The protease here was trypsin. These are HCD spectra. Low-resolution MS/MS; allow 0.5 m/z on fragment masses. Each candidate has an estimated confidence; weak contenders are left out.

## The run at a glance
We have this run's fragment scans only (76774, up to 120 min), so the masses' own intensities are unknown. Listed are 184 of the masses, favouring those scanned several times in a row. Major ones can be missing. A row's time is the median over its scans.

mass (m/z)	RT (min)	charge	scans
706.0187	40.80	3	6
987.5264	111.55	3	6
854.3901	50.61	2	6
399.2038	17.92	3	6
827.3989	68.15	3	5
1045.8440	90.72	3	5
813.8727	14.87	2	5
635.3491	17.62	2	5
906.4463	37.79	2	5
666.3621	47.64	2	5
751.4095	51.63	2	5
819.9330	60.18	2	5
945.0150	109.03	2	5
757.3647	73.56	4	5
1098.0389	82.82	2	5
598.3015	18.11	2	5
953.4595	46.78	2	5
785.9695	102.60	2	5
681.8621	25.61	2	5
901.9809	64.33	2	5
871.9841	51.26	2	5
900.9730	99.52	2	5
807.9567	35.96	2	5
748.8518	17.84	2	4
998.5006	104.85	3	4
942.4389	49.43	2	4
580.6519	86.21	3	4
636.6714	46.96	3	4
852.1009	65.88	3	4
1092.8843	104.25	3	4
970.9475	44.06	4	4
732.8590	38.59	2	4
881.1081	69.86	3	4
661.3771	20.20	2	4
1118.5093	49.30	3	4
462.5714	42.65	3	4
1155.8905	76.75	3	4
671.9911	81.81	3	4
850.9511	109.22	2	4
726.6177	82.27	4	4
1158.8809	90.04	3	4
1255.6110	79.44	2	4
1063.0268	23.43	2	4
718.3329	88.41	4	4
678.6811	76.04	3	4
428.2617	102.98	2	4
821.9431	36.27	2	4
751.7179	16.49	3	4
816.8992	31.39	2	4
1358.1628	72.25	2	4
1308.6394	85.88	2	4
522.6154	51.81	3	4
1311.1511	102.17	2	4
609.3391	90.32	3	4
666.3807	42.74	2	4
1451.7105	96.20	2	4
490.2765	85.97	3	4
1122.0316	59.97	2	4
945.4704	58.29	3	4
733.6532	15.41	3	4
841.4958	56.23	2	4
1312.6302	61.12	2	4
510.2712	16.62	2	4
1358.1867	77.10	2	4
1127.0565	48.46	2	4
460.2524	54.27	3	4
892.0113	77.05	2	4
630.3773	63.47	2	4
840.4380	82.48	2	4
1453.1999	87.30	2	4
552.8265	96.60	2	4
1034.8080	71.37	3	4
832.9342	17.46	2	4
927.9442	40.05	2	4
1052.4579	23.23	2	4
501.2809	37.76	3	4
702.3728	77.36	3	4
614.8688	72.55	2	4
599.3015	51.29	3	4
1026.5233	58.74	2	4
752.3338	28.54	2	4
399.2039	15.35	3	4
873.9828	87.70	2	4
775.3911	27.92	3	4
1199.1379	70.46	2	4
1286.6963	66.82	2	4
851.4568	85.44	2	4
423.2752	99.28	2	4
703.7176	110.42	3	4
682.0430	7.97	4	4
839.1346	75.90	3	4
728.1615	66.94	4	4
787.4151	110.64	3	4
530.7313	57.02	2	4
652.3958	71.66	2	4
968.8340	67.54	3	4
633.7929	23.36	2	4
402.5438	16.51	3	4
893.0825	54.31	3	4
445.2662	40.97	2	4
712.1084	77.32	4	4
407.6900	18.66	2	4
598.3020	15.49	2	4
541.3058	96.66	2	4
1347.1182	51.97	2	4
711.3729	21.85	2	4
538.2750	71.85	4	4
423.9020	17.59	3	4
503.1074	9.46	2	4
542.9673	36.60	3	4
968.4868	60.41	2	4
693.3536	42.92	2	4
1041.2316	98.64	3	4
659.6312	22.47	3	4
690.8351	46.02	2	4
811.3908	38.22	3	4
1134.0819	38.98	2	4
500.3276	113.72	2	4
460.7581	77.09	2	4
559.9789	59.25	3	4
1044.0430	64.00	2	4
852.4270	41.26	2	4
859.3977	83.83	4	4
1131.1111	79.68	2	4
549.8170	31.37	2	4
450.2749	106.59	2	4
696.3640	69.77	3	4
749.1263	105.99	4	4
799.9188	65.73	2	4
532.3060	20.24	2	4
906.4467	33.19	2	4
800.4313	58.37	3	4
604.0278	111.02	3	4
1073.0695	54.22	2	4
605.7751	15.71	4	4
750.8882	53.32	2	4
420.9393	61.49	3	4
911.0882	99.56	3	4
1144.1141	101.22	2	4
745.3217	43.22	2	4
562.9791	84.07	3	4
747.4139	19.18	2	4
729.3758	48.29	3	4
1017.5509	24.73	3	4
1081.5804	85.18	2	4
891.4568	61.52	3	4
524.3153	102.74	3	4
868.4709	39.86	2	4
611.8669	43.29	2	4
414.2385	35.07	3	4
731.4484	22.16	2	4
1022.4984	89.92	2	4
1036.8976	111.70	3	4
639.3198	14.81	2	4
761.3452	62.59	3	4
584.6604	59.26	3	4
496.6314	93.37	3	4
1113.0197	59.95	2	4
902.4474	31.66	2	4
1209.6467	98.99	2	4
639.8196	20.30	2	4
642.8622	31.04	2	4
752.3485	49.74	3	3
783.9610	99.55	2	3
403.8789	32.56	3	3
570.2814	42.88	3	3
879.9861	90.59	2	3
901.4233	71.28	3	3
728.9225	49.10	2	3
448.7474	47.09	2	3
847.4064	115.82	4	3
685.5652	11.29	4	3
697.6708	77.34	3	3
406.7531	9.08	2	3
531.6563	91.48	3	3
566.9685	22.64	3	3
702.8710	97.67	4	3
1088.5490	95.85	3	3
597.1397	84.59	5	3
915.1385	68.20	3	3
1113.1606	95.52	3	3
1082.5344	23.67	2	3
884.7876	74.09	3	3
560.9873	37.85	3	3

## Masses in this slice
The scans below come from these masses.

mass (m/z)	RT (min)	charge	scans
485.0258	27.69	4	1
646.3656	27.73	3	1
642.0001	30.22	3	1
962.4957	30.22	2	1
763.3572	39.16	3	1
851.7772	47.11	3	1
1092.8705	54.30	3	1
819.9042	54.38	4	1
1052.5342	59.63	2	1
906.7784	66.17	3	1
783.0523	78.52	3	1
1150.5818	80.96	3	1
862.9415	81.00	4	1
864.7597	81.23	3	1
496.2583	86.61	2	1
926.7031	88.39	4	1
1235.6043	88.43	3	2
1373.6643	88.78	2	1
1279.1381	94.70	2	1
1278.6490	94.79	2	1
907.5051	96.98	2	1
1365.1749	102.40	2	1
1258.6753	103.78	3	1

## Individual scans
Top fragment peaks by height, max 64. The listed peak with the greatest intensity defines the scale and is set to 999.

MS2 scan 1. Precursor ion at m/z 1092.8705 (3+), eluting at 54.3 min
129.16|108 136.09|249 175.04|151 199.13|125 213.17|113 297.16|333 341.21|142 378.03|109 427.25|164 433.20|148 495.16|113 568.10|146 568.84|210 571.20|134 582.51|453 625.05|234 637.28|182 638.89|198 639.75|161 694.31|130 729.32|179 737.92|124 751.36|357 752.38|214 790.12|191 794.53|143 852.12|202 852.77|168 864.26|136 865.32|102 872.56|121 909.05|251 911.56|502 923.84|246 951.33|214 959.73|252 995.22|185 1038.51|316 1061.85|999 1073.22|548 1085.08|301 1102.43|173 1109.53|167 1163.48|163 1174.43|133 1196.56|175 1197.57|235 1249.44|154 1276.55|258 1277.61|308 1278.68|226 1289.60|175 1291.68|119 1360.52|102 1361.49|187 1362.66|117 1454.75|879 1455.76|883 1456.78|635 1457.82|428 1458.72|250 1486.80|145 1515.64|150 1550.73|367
Top hit: EQIRQAQDGHLPTLDLTASTGISDTSYSGSK
Conf.: 90%
Peak identities:
129.16,y1-H2O
136.09,Y immonium
378.03,y4
582.51,b10++
637.28,b5-H2O
638.89,b11++
729.32,y7
737.92,b13++
751.36,y22+++
794.53,b14++
852.12,b15++
951.33,b8-H2O
1038.51,b19++
1163.48,b10
1276.55,b11
1289.60,y13
1360.52,y14

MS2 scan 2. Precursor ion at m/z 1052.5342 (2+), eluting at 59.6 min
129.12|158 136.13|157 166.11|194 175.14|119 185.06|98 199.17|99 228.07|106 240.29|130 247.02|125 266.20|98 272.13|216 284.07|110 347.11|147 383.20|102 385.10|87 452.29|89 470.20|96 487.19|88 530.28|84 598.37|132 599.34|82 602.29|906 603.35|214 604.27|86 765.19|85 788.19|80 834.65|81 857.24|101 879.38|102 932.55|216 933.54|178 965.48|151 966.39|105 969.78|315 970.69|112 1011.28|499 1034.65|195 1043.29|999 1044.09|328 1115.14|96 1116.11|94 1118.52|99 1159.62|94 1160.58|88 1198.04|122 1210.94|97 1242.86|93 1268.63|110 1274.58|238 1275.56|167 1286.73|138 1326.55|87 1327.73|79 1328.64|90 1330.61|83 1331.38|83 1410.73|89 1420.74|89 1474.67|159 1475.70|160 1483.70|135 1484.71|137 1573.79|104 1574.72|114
Top hit: VM[Oxidation]PSVVSIN[Deamidated]VEGSTTVNTPR
Conf.: 90%
Peak identities:
175.14,y1
247.02,b2
272.13,y2
470.20,y4-NH3
487.19,y4
530.28,b5
932.55,y9
1043.29,parent-H2O++
1160.58,y11
1275.56,y12
1475.70,y14
1574.72,y15

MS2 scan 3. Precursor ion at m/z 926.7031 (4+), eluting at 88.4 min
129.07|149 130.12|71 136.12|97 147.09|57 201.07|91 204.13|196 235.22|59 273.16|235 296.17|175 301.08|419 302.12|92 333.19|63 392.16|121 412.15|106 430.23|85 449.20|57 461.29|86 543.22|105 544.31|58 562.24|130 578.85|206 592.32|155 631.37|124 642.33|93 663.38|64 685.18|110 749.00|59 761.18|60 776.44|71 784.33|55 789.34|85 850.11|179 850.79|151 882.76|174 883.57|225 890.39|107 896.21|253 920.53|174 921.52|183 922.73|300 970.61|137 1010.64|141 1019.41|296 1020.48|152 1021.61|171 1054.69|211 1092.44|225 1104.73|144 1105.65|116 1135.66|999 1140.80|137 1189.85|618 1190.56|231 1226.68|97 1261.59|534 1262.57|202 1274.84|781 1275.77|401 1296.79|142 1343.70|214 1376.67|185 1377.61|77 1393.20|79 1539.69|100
Top hit: HYEIVFMVHPDQSEQVPGMIERYTAAITGAEGK
Conf.: 99%
Peak identities:
129.07,y1-H2O
136.12,Y immonium
147.09,y1
204.13,y2
273.16,a2
301.08,b2
333.19,y3
412.15,b3-H2O
430.23,b3
461.29,y5
543.22,b4
562.24,y6
578.85,b9++
642.33,b5
685.18,b11++
749.00,b12++
789.34,b6
850.11,y24+++
882.76,y17++
920.53,b7
970.61,b16++
1019.41,b8
1020.48,b8 iso1
1021.61,y28+++
1054.69,y29+++
1092.44,y30+++
1104.73,y21++
1135.66,y31+++
1189.85,y32+++
1274.84,y24++

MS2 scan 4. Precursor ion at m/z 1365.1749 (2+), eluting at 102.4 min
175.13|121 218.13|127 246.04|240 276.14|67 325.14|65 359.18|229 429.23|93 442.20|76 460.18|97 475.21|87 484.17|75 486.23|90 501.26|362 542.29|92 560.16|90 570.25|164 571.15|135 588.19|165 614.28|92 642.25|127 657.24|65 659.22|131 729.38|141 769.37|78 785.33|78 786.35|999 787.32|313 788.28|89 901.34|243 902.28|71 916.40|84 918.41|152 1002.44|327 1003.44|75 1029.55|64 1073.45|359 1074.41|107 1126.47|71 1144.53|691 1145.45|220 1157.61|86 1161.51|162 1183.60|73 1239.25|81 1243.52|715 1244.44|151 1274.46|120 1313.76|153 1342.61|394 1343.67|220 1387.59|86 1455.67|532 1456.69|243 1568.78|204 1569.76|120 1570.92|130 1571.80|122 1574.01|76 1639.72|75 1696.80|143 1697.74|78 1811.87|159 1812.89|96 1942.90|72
Top hit: NMITGAAQMDGAILVVAATDGPMPQTR
Conf.: 99%
Peak identities:
175.13,y1
218.13,a2
246.04,b2
276.14,y2
359.18,b3
442.20,b4-H2O
460.18,b4
484.17,y4-NH3
501.26,y4
560.16,a6
570.25,b6-H2O
588.19,b6
614.28,y5-H2O
642.25,b7-NH3
659.22,b7
729.38,y6
785.33,y15++
786.35,y7
901.34,y8 or b9-NH3
918.41,b9
1002.44,y9
1003.44,y9 iso1
1073.45,y10
1074.41,y10 iso1
1144.53,y11
1145.45,y11 iso1
1161.51,b12
1243.52,y12
1244.44,y12 iso1
1274.46,b13
1342.61,y13
1343.67,y13 iso1
1387.59,b14
1455.67,y14
1456.69,y14 iso1
1568.78,y15
1569.76,y15 iso1
1696.80,y17
1697.74,y17 iso1
1811.87,y18
1812.89,y18 iso1
1942.90,y19

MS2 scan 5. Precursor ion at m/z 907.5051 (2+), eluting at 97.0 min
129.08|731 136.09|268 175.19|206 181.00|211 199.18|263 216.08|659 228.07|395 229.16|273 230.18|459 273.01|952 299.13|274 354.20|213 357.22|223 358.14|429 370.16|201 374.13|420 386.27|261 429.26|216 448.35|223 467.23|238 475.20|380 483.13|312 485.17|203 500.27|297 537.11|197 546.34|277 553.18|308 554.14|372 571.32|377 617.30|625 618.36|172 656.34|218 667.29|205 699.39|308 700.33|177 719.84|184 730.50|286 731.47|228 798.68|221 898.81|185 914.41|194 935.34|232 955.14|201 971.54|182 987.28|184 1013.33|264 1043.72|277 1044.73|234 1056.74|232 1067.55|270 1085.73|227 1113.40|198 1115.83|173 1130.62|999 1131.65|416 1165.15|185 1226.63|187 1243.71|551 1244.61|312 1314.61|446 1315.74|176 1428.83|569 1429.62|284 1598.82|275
Top hit: SQGLNALSEAIIAATKQV
Conf.: 99%
Peak identities:
199.18,b2-NH3
216.08,b2
228.07,y2-H2O
273.01,b3
357.22,y3-NH3
358.14,a4
374.13,y3
386.27,b4
475.20,y4
483.13,b5-NH3
500.27,b5
546.34,y5
553.18,b6-H2O
554.14,b6-NH3
571.32,b6
617.30,y6
618.36,y6 iso1
656.34,a7
667.29,b7-NH3
730.50,y7
898.81,parent-H2O++
914.41,y9
971.54,b10
1043.72,y10
1044.73,y10 iso1
1067.55,b11-NH3
1130.62,y11
1131.65,y11 iso1
1226.63,y12-NH3
1243.71,y12
1244.61,y12 iso1
1314.61,y13
1315.74,y13 iso1
1428.83,y14
1598.82,y16

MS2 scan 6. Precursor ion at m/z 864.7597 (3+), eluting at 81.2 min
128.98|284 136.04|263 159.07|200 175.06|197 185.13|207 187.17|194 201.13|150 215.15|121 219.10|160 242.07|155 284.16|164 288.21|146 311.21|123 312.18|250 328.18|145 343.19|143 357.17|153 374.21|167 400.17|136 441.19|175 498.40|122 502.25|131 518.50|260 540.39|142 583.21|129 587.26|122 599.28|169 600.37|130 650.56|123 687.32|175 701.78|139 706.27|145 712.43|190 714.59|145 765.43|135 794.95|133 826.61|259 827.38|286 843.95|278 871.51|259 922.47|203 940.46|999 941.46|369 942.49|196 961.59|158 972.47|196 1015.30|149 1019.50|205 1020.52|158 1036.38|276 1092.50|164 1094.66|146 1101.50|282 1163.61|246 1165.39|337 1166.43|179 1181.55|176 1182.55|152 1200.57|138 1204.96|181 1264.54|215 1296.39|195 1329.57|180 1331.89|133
Top hit: ERISLLLDPGSFVESDM[Oxidation]FVEHR
Conf.: 99%
Peak identities:
175.06,y1
312.18,y2
441.19,y3
599.28,b5
687.32,y5
706.27,y11++
712.43,b6
714.59,b13++
922.47,b8-H2O
940.46,b8
941.46,b8 iso1
1019.50,b9-H2O
1036.38,y8
1094.66,b10
1163.61,b11-H2O
1165.39,y9
1166.43,y9 iso1
1181.55,b11
1182.55,b11 iso1
1200.57,b21-H2O++
1264.54,y10

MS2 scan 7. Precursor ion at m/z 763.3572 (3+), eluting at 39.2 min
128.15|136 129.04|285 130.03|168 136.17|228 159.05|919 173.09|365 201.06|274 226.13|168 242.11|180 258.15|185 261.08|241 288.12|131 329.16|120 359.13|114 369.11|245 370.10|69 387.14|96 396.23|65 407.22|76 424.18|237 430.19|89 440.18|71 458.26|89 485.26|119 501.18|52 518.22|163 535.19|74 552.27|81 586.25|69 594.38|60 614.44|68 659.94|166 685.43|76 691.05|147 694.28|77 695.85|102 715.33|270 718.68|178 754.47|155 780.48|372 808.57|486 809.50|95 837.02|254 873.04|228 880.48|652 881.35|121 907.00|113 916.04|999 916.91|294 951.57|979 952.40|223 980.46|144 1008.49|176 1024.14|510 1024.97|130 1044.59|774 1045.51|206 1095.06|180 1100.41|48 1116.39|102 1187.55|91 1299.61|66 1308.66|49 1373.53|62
Top hit: VTWAASLGDRSENADYQYNK
Conf.: 99%
Peak identities:
129.04,y1-H2O
136.17,Y immonium
159.05,W immonium
173.09,a2
201.06,b2
261.08,y2
359.13,a3
369.11,b3-H2O
370.10,b3-H2O iso1
387.14,b3
407.22,y3-NH3
424.18,y3
430.19,a4
440.18,b4-H2O
458.26,b4
501.18,a5
535.19,y4-NH3
552.27,y4
715.33,y5
780.48,y13++
837.02,y14++
880.48,y15++
907.00,y16-H2O++
916.04,y16++
951.57,y17++
1044.59,y18++
1095.06,y19++

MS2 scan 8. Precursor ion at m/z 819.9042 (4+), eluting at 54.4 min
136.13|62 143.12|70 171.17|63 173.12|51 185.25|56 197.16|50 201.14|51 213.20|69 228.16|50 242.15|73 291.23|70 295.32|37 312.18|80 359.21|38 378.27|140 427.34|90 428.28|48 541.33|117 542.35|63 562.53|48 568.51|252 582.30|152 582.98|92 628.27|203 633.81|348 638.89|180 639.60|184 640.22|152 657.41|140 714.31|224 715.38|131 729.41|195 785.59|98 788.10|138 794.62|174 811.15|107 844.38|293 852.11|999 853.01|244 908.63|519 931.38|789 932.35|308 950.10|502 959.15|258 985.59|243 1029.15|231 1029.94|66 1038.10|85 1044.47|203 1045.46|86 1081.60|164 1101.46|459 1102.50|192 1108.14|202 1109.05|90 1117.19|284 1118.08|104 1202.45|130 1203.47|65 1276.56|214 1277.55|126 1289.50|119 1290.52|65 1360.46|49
Same neutral mass as scan 1, in a different charge state and at about the same time. Shared peaks include that scan's b11++, b14++, b15++, b19++, y4, y7, y13 and y14.
Top hit: EQIRQAQDGHLPTLDLTASTGISDTSYSGSK
Conf.: 99%
Peak identities:
136.13,Y immonium
291.23,y3
378.27,y4
541.33,y5
568.51,b15+++
582.30,b10++
628.27,y6
638.89,b11++
729.41,y7
788.10,y16++
794.62,b14++
844.38,y8
852.11,b15++
908.63,b16++
931.38,y9
932.35,y9 iso1
950.10,b17-H2O++
959.15,b17++
985.59,b18-H2O++
1029.15,b19-H2O++
1038.10,b19++
1044.47,y10
1045.46,y10 iso1
1101.46,y11
1102.50,y11 iso1
1108.14,b21-H2O++
1117.19,b21++ or y22-H2O++
1202.45,y12
1203.47,y12 iso1
1276.56,b11 or y25++
1289.50,y13
1290.52,y13 iso1
1360.46,y14

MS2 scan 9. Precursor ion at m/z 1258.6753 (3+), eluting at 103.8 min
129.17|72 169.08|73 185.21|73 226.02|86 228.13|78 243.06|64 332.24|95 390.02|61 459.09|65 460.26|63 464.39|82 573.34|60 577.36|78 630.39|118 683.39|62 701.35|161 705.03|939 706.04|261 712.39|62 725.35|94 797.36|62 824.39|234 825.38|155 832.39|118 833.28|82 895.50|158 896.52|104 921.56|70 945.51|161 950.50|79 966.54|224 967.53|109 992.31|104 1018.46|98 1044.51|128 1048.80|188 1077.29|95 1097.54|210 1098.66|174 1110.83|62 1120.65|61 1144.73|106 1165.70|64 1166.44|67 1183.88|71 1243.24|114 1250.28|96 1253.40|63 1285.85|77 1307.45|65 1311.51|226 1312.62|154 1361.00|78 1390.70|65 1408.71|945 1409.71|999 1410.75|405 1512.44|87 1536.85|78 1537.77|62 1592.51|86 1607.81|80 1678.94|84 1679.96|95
Top hit: IVRNELVAAMGEENQTLNLAAQPPAVVLMAGLQGAGK
Conf.: 99%
Peak identities:
332.24,y4
573.34,y6
630.39,y7
683.39,y8-H2O
701.35,y8
705.03,y15++
725.35,b6
824.39,b7
825.38,b7 iso1
832.39,y9
895.50,b8
945.51,y10
966.54,b9
967.53,b9 iso1
992.31,b18++
1044.51,y11
1048.80,b19++
1097.54,b10
1098.66,b10 iso1
1183.88,b22++
1390.70,y15-H2O
1408.71,y15
1409.71,y15 iso1
1536.85,y16
1537.77,y16 iso1
1592.51,b31-H2O++
1607.81,y17
1678.94,y18
1679.96,y18 iso1

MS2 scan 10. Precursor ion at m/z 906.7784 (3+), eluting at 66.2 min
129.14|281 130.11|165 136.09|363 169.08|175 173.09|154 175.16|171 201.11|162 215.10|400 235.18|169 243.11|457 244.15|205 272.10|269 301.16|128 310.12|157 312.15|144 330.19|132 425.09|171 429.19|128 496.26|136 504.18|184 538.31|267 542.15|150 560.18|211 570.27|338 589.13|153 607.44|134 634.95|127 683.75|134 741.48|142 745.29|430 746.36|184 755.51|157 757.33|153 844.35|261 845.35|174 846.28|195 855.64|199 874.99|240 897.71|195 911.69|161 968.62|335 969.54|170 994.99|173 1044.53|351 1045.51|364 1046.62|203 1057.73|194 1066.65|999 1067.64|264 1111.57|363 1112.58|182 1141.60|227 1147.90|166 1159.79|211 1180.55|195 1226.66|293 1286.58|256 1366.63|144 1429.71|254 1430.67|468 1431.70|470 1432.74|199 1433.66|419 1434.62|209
Top hit: ASNQGEPVILDIN[Deamidated]ADAGKAYADTVER
Conf.: 90%
Peak identities:
136.09,Y immonium
175.16,y1
310.12,y5++
504.18,y4
683.75,y13++
741.48,y14++
855.64,y16++
968.62,y18++
1057.73,y20-H2O++
1066.65,y20++
1159.79,y22++
1180.55,y11
1366.63,y13

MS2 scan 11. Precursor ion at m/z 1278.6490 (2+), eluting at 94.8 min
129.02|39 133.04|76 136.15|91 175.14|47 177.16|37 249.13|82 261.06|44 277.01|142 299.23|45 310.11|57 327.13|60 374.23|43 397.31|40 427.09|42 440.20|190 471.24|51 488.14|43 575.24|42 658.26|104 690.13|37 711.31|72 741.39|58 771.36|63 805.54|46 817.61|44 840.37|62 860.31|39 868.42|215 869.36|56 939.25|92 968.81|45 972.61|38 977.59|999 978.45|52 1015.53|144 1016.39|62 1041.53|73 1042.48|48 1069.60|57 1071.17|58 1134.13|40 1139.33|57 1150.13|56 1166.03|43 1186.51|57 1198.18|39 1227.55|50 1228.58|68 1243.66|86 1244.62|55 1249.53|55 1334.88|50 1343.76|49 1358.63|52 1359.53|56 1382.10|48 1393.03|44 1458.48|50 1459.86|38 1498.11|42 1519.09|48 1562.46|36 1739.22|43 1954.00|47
Top hit: LYYYPPDSNTVEVFPIGIGQAGR
Conf.: 90%
Peak identities:
136.15,Y immonium
175.14,y1
249.13,a2
277.01,b2
440.20,b3
471.24,y5-NH3
488.14,y5
575.24,a4
658.26,y7
771.36,y8
868.42,y9
869.36,y9 iso1
977.59,y19++
1015.53,y10
1016.39,y10 iso1
1186.51,a10
1243.66,y12
1244.62,y12 iso1
1954.00,y19

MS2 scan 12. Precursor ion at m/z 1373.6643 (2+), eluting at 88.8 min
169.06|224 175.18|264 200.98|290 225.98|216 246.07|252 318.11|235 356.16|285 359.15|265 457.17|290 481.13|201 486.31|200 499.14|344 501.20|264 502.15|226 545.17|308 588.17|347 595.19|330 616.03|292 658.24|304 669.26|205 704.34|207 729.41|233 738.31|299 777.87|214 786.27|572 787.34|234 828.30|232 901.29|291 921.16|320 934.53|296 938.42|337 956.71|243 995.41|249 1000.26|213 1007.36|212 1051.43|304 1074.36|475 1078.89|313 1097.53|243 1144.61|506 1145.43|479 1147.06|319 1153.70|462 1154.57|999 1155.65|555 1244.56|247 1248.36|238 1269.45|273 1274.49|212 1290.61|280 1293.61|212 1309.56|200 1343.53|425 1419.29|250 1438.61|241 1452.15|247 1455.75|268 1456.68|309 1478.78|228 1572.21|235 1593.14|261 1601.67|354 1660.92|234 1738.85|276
Top hit: none found

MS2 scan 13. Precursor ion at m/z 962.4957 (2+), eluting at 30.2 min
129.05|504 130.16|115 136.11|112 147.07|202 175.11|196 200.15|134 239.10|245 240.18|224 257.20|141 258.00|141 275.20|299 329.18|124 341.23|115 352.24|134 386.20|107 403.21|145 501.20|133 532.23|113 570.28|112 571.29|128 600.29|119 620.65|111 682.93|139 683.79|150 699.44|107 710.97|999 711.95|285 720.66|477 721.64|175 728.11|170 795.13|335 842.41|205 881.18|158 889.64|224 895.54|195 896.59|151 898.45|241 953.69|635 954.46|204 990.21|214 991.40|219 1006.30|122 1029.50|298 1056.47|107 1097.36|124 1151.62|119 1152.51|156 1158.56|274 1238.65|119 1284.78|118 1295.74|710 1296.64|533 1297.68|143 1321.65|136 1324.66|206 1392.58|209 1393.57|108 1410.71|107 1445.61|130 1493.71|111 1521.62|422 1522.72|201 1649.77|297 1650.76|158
Top hit: AMRELLLSDEYAEQKK
Conf.: 99%
Peak identities:
129.05,y1-H2O
136.11,Y immonium
147.07,y1
175.11,a2
257.20,y2-H2O
275.20,y2
341.23,b3-H2O
386.20,y3-NH3
403.21,y3
532.23,y4
889.64,b15++
895.54,y7
953.69,parent-H2O++
1029.50,b9
1097.36,y9
1158.56,b10
1321.65,b11
1392.58,b12
1393.57,b12 iso1
1493.71,a13
1521.62,b13
1522.72,b13 iso1
1649.77,b14
1650.76,b14 iso1

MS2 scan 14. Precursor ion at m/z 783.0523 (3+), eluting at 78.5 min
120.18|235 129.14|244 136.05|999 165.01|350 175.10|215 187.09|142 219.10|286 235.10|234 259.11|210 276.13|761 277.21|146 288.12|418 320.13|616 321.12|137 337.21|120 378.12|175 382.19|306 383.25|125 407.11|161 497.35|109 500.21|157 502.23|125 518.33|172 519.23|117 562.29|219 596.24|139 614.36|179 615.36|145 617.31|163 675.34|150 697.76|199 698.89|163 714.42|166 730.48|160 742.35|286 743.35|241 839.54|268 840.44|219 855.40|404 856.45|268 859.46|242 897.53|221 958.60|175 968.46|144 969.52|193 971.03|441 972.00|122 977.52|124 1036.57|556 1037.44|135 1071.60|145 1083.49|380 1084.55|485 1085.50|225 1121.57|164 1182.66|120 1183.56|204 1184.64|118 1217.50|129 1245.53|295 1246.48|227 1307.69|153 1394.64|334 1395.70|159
Top hit: FQMFDGNISGEYVELVTNRK
Conf.: 99%
Peak identities:
120.18,F immonium
129.14,y1-H2O
136.05,Y immonium
259.11,b2-NH3
276.13,b2
407.11,b3
500.21,y4-H2O
518.33,y4
617.31,y5
697.76,y12++
730.48,y6
859.46,y7
897.53,y16++
958.60,y8
971.03,y17++
1036.57,y18++
1121.57,y9
1307.69,y11
1394.64,y12
1395.70,y12 iso1

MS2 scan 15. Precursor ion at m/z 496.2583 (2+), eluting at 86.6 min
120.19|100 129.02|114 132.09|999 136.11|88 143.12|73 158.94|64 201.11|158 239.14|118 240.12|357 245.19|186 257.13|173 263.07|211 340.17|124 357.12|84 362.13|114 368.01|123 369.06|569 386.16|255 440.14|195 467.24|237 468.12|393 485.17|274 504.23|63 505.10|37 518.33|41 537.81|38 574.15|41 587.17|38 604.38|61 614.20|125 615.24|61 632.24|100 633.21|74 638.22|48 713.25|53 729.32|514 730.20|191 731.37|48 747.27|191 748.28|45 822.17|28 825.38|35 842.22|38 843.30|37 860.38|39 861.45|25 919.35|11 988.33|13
Top hit: QQEVFDLI
Conf.: 99%
Peak identities:
120.19,F immonium
132.09,y1
239.14,b2-H2O
240.12,b2-NH3
245.19,y2
257.13,b2
368.01,b3-H2O
369.06,b3-NH3
386.16,b3
467.24,b4-H2O
468.12,b4-NH3
485.17,b4
604.38,a5
614.20,b5-H2O
632.24,b5
729.32,b6-H2O
730.20,b6-H2O iso1
747.27,b6
748.28,b6 iso1
860.38,b7
861.45,b7 iso1

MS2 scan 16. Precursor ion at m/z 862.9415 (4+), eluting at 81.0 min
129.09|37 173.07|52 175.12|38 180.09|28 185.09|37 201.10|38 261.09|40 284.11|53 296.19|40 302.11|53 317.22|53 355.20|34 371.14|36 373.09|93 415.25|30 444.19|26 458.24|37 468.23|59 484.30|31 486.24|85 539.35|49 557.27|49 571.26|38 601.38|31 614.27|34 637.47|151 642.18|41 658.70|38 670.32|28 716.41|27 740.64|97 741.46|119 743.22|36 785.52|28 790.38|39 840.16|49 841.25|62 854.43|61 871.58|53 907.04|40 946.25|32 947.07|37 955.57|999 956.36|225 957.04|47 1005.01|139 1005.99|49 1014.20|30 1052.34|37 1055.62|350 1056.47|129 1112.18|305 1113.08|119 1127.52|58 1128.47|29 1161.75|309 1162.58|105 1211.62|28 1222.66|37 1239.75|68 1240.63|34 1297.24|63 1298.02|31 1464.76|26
Top hit: ATEALAGELDGVVITVPAYFDDAQRQGTKDAAR
Conf.: 99%
Peak identities:
173.07,b2
175.12,y1
284.11,b3-H2O
302.11,b3
317.22,y3
355.20,b4-H2O
373.09,b4
458.24,a5
468.23,b5-H2O
486.24,b5
539.35,b6-H2O
557.27,b6
601.38,y11++
614.27,b7
637.47,y17+++
716.41,y13++
743.22,b8
854.43,b18++
871.58,y15++
907.04,y16++
955.57,y17++
1005.01,y18++
1055.62,y19++
1112.18,y20++
1127.52,b12
1128.47,b12 iso1
1161.75,y21++
1239.75,y23++
1297.24,y24++

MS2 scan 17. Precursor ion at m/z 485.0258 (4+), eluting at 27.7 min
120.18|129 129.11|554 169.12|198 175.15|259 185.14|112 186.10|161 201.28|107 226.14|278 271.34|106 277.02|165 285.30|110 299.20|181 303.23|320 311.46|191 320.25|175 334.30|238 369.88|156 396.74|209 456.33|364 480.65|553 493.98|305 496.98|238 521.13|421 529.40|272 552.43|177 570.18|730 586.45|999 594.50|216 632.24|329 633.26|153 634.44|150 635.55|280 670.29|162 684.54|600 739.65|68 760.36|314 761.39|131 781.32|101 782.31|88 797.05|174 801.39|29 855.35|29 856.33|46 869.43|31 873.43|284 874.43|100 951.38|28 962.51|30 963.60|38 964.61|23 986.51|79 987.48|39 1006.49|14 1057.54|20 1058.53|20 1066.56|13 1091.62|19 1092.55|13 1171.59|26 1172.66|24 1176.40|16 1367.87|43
Top hit: TDKPQPVNALLKEAEKR
Conf.: 99%
Peak identities:
175.15,y1
303.23,y2
334.30,b6++
480.65,parent-H2O++++
493.98,y8++
529.40,y9++
570.18,b5
586.45,y10++
632.24,y5
633.26,y5 iso1
684.54,y12++
760.36,y6
761.39,y6 iso1
797.05,y14++
855.35,y7-H2O
856.33,y7-NH3
873.43,y7
874.43,y7 iso1
951.38,b9
986.51,y8
987.48,y8 iso1
1057.54,y9
1171.59,y10
1172.66,y10 iso1
1367.87,y12

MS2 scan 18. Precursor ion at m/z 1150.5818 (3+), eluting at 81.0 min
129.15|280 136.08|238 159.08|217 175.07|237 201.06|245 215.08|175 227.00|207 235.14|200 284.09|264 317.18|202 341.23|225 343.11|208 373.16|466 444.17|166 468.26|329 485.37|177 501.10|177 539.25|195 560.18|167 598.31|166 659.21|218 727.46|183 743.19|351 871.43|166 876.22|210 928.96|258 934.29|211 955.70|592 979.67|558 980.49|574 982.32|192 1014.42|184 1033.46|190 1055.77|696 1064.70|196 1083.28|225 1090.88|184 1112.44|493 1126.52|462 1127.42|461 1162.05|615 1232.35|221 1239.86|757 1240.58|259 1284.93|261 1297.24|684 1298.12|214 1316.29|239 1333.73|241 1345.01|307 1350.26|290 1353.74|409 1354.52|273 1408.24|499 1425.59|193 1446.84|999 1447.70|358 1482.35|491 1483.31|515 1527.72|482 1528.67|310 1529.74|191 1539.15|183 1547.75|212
Top hit: ATEALAGELDGVVITVPAYFDDAQRQGTKDAAR isolated at M+1
Conf.: 90%
Peak identities:
136.08,Y immonium
159.08,y3++
175.07,y1
284.09,b3-H2O
317.18,y3
373.16,b4
539.25,b6-H2O
560.18,y5
743.19,b8
871.43,y15++
955.70,y17++
1055.77,y19++
1112.44,y20++
1126.52,y32+++
1162.05,y21++
1239.86,y23++
1297.24,y24++
1353.74,y25++
1446.84,y27++
1482.35,y28++
1539.15,y29++

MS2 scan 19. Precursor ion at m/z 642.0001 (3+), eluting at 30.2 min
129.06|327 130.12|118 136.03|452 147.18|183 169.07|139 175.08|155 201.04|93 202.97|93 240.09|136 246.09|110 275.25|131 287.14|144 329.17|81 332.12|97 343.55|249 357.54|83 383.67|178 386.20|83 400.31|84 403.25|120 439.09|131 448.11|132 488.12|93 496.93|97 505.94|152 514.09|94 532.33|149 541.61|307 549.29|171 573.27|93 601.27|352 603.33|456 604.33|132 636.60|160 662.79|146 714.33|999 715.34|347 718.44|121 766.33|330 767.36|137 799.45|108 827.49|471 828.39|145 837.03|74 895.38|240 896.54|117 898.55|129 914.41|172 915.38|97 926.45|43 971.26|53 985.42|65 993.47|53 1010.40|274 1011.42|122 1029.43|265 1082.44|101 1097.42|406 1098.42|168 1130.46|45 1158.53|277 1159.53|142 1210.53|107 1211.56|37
Same neutral mass as scan 13, at another charge and at about the same time. Recurring here: that scan's b9, b10, y1, y2, y3, y4, y7 and y9.
Top hit: AMRELLLSDEYAEQKK
Conf.: 99%
Peak identities:
129.06,y1-H2O
136.03,Y immonium
147.18,y1
175.08,a2
202.97,b2
275.25,y2
383.67,y6++
386.20,y3-NH3
403.25,y3
488.12,b4
505.94,y8++
532.33,y4
549.29,y9++
573.27,a5
601.27,b5
603.33,y5
604.33,y5 iso1
662.79,y11++
714.33,b6
715.34,b6 iso1
766.33,y6
767.36,y6 iso1
799.45,a7
827.49,b7
828.39,b7 iso1
895.38,y7
896.54,y7 iso1
914.41,b8
915.38,b8 iso1
993.47,y8-NH3
1010.40,y8
1011.42,y8 iso1
1029.43,b9
1097.42,y9
1098.42,y9 iso1
1130.46,a10
1158.53,b10
1159.53,b10 iso1
1210.53,y10
1211.56,y10 iso1

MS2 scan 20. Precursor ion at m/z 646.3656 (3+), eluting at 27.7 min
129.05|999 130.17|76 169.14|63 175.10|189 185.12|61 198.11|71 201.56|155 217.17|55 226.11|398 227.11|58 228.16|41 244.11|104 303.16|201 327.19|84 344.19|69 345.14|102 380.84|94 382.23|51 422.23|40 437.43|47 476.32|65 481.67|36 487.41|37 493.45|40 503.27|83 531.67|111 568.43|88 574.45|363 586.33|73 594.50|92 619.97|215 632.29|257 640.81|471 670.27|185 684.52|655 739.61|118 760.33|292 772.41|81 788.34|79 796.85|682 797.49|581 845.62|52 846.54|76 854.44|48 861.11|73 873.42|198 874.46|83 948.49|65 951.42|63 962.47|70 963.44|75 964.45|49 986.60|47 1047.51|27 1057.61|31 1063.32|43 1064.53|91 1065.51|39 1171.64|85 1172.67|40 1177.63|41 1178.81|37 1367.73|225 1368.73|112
The same neutral mass as scan 17, in a different charge state and at about the same time. Shared peaks include that scan's y7, y8, y9, y10, y10++, y12, y12++ and y14++.
Top hit: TDKPQPVNALLKEAEKR
Conf.: 99%
Peak identities:
175.10,y1
303.16,y2
327.19,b3-H2O
345.14,b3
380.84,y6++
437.43,y7++
476.32,b9++
503.27,y4
531.67,y14+++
574.45,y15+++
586.33,y10++
632.29,y5
684.52,y12++
739.61,y13-H2O++
760.33,y6
796.85,y14++
861.11,y15++
873.42,y7
874.46,y7 iso1
951.42,b9
986.60,y8
1047.51,b10-NH3
1057.61,y9
1064.53,b10
1065.51,b10 iso1
1171.64,y10
1172.67,y10 iso1
1177.63,b11
1178.81,b11 iso1
1367.73,y12
1368.73,y12 iso1

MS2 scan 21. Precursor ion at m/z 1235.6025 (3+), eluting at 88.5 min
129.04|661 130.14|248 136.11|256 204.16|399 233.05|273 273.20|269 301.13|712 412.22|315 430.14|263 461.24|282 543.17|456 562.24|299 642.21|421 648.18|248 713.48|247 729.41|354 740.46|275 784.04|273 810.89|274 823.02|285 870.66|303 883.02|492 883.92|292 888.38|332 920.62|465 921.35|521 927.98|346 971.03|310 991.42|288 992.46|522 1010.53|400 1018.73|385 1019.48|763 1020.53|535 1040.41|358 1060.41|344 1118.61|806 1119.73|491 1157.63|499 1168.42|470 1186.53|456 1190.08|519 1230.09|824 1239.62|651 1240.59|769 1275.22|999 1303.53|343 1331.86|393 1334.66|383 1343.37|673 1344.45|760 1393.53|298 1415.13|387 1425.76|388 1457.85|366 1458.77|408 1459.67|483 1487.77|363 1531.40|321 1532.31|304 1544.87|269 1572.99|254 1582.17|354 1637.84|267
Top hit: HYEIVFMVHPDQSEQ[Deamidated]VPGMIERYTAAITGAEGK
Conf.: 30%
Lower-ranked matches: HYEIVFMVHPDQ[Deamidated]SEQVPGMIERYTAAITGAEGK (25%); HYEIVFMVHPDQSEQVPGMIERYTAAITGAEGK isolated at M+1 (15%); something else (30%)
Peak identities for the leading candidate:
129.04,y1-H2O
136.11,Y immonium
204.16,y2
273.20,a2
301.13,b2
430.14,b3
461.24,y5
543.17,b4
562.24,y6
642.21,b5
740.46,y14++
883.02,y17++
921.35,b15++
971.03,b16++
991.42,a8
1019.48,b8 or b17++
1190.08,y32+++
1275.22,y24++
1393.53,y26++
1458.77,y27++
1582.17,y29++

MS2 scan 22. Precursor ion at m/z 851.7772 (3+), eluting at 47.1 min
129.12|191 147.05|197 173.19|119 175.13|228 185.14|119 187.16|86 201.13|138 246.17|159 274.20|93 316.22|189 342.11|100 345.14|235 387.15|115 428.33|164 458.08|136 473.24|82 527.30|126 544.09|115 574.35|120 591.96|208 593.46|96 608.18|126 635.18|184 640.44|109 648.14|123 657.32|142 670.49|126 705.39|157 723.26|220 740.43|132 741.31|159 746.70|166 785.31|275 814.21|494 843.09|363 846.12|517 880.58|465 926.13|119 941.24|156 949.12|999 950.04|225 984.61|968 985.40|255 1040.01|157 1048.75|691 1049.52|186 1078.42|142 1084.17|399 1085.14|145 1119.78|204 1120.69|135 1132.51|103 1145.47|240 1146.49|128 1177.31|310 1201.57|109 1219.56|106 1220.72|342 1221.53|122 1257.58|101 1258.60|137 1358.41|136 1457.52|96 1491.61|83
Top hit: ISDAAQAHFAK[Acetyl]LLANQEEGTQIR
Conf.: 30%
Lower-ranked matches: something else (70%)
Peak identities:
173.19,a2
175.13,y1
201.13,b2
316.22,b3
387.15,b4
458.08,b5
574.35,y5
591.96,b11++
657.32,b7
723.26,y19+++
740.43,b14++
785.31,y21+++
814.21,y22+++
846.12,parent-H2O+++
880.58,y15++
926.13,b17++
949.12,y16++
984.61,y17++
1048.75,y18++
1084.17,y19++
1119.78,y20++
1145.47,y10
1146.49,y10 iso1
1177.31,y21++
1220.72,y22++
1258.60,y11

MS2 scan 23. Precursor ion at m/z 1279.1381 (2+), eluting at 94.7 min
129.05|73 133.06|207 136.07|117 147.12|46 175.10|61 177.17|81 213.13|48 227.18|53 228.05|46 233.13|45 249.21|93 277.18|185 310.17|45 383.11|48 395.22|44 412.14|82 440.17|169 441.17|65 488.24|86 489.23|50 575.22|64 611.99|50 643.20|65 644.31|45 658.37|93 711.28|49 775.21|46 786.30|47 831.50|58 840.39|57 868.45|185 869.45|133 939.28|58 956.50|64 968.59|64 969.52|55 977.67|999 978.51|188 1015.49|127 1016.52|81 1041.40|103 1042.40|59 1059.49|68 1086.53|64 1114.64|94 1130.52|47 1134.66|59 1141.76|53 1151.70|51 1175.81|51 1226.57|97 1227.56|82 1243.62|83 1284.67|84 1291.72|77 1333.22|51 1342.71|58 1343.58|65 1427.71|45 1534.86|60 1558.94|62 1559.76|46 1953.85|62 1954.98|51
Against scan 11, this peptide measures about 0.98 Da heavier. The peaks in common include that scan's b3, y1, y5, y7, y9, y10, y12 and y19++.
Top hit: LYYYPPDSN[Deamidated]TVEVFPIGIGQAGR
Conf.: 85%
Lower-ranked matches: LYYYPPDSNTVEVFPIGIGQAGR isolated at M+1 (5%)
The 1 Da shift has two readings: isotope or deamidation.
Peak identities for the leading candidate:
136.07,Y immonium
175.10,y1
249.21,a2
277.18,b2
412.14,a3
440.17,b3
441.17,b3 iso1
488.24,y5
575.22,a4
658.37,y7
868.45,y9
869.45,y9 iso1
977.67,y19++
1015.49,y10
1016.52,y10 iso1
1059.49,y20++
1086.53,a9
1114.64,y11
1226.57,y12-NH3
1227.56,y12-NH3 iso1
1243.62,y12
1342.71,y13
1558.94,y15
1559.76,y15 iso1

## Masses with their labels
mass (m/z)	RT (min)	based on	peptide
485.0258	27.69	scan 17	TDKPQPVNALLKEAEKR
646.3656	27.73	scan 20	TDKPQPVNALLKEAEKR
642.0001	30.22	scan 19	AMRELLLSDEYAEQKK
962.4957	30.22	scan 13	AMRELLLSDEYAEQKK
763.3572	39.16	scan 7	VTWAASLGDRSENADYQYNK
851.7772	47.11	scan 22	ISDAAQAHFAK[Acetyl]LLANQEEGTQIR (only a guess)
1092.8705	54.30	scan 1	EQIRQAQDGHLPTLDLTASTGISDTSYSGSK
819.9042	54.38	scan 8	EQIRQAQDGHLPTLDLTASTGISDTSYSGSK
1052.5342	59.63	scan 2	VM[Oxidation]PSVVSIN[Deamidated]VEGSTTVNTPR
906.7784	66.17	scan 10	ASNQGEPVILDIN[Deamidated]ADAGKAYADTVER
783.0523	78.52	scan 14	FQMFDGNISGEYVELVTNRK
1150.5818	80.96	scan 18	ATEALAGELDGVVITVPAYFDDAQRQGTKDAAR isolated at M+1
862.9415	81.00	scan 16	ATEALAGELDGVVITVPAYFDDAQRQGTKDAAR
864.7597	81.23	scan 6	ERISLLLDPGSFVESDM[Oxidation]FVEHR
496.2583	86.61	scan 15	QQEVFDLI
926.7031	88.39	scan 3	HYEIVFMVHPDQSEQVPGMIERYTAAITGAEGK
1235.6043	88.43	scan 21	HYEIVFMVHPDQSEQ[Deamidated]VPGMIERYTAAITGAEGK (only a guess)
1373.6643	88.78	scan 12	unknown
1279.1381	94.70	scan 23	LYYYPPDSN[Deamidated]TVEVFPIGIGQAGR
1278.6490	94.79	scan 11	LYYYPPDSNTVEVFPIGIGQAGR
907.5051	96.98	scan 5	SQGLNALSEAIIAATKQV
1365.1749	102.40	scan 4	NMITGAAQMDGAILVVAATDGPMPQTR
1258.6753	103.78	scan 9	IVRNELVAAMGEENQTLNLAAQPPAVVLMAGLQGAGK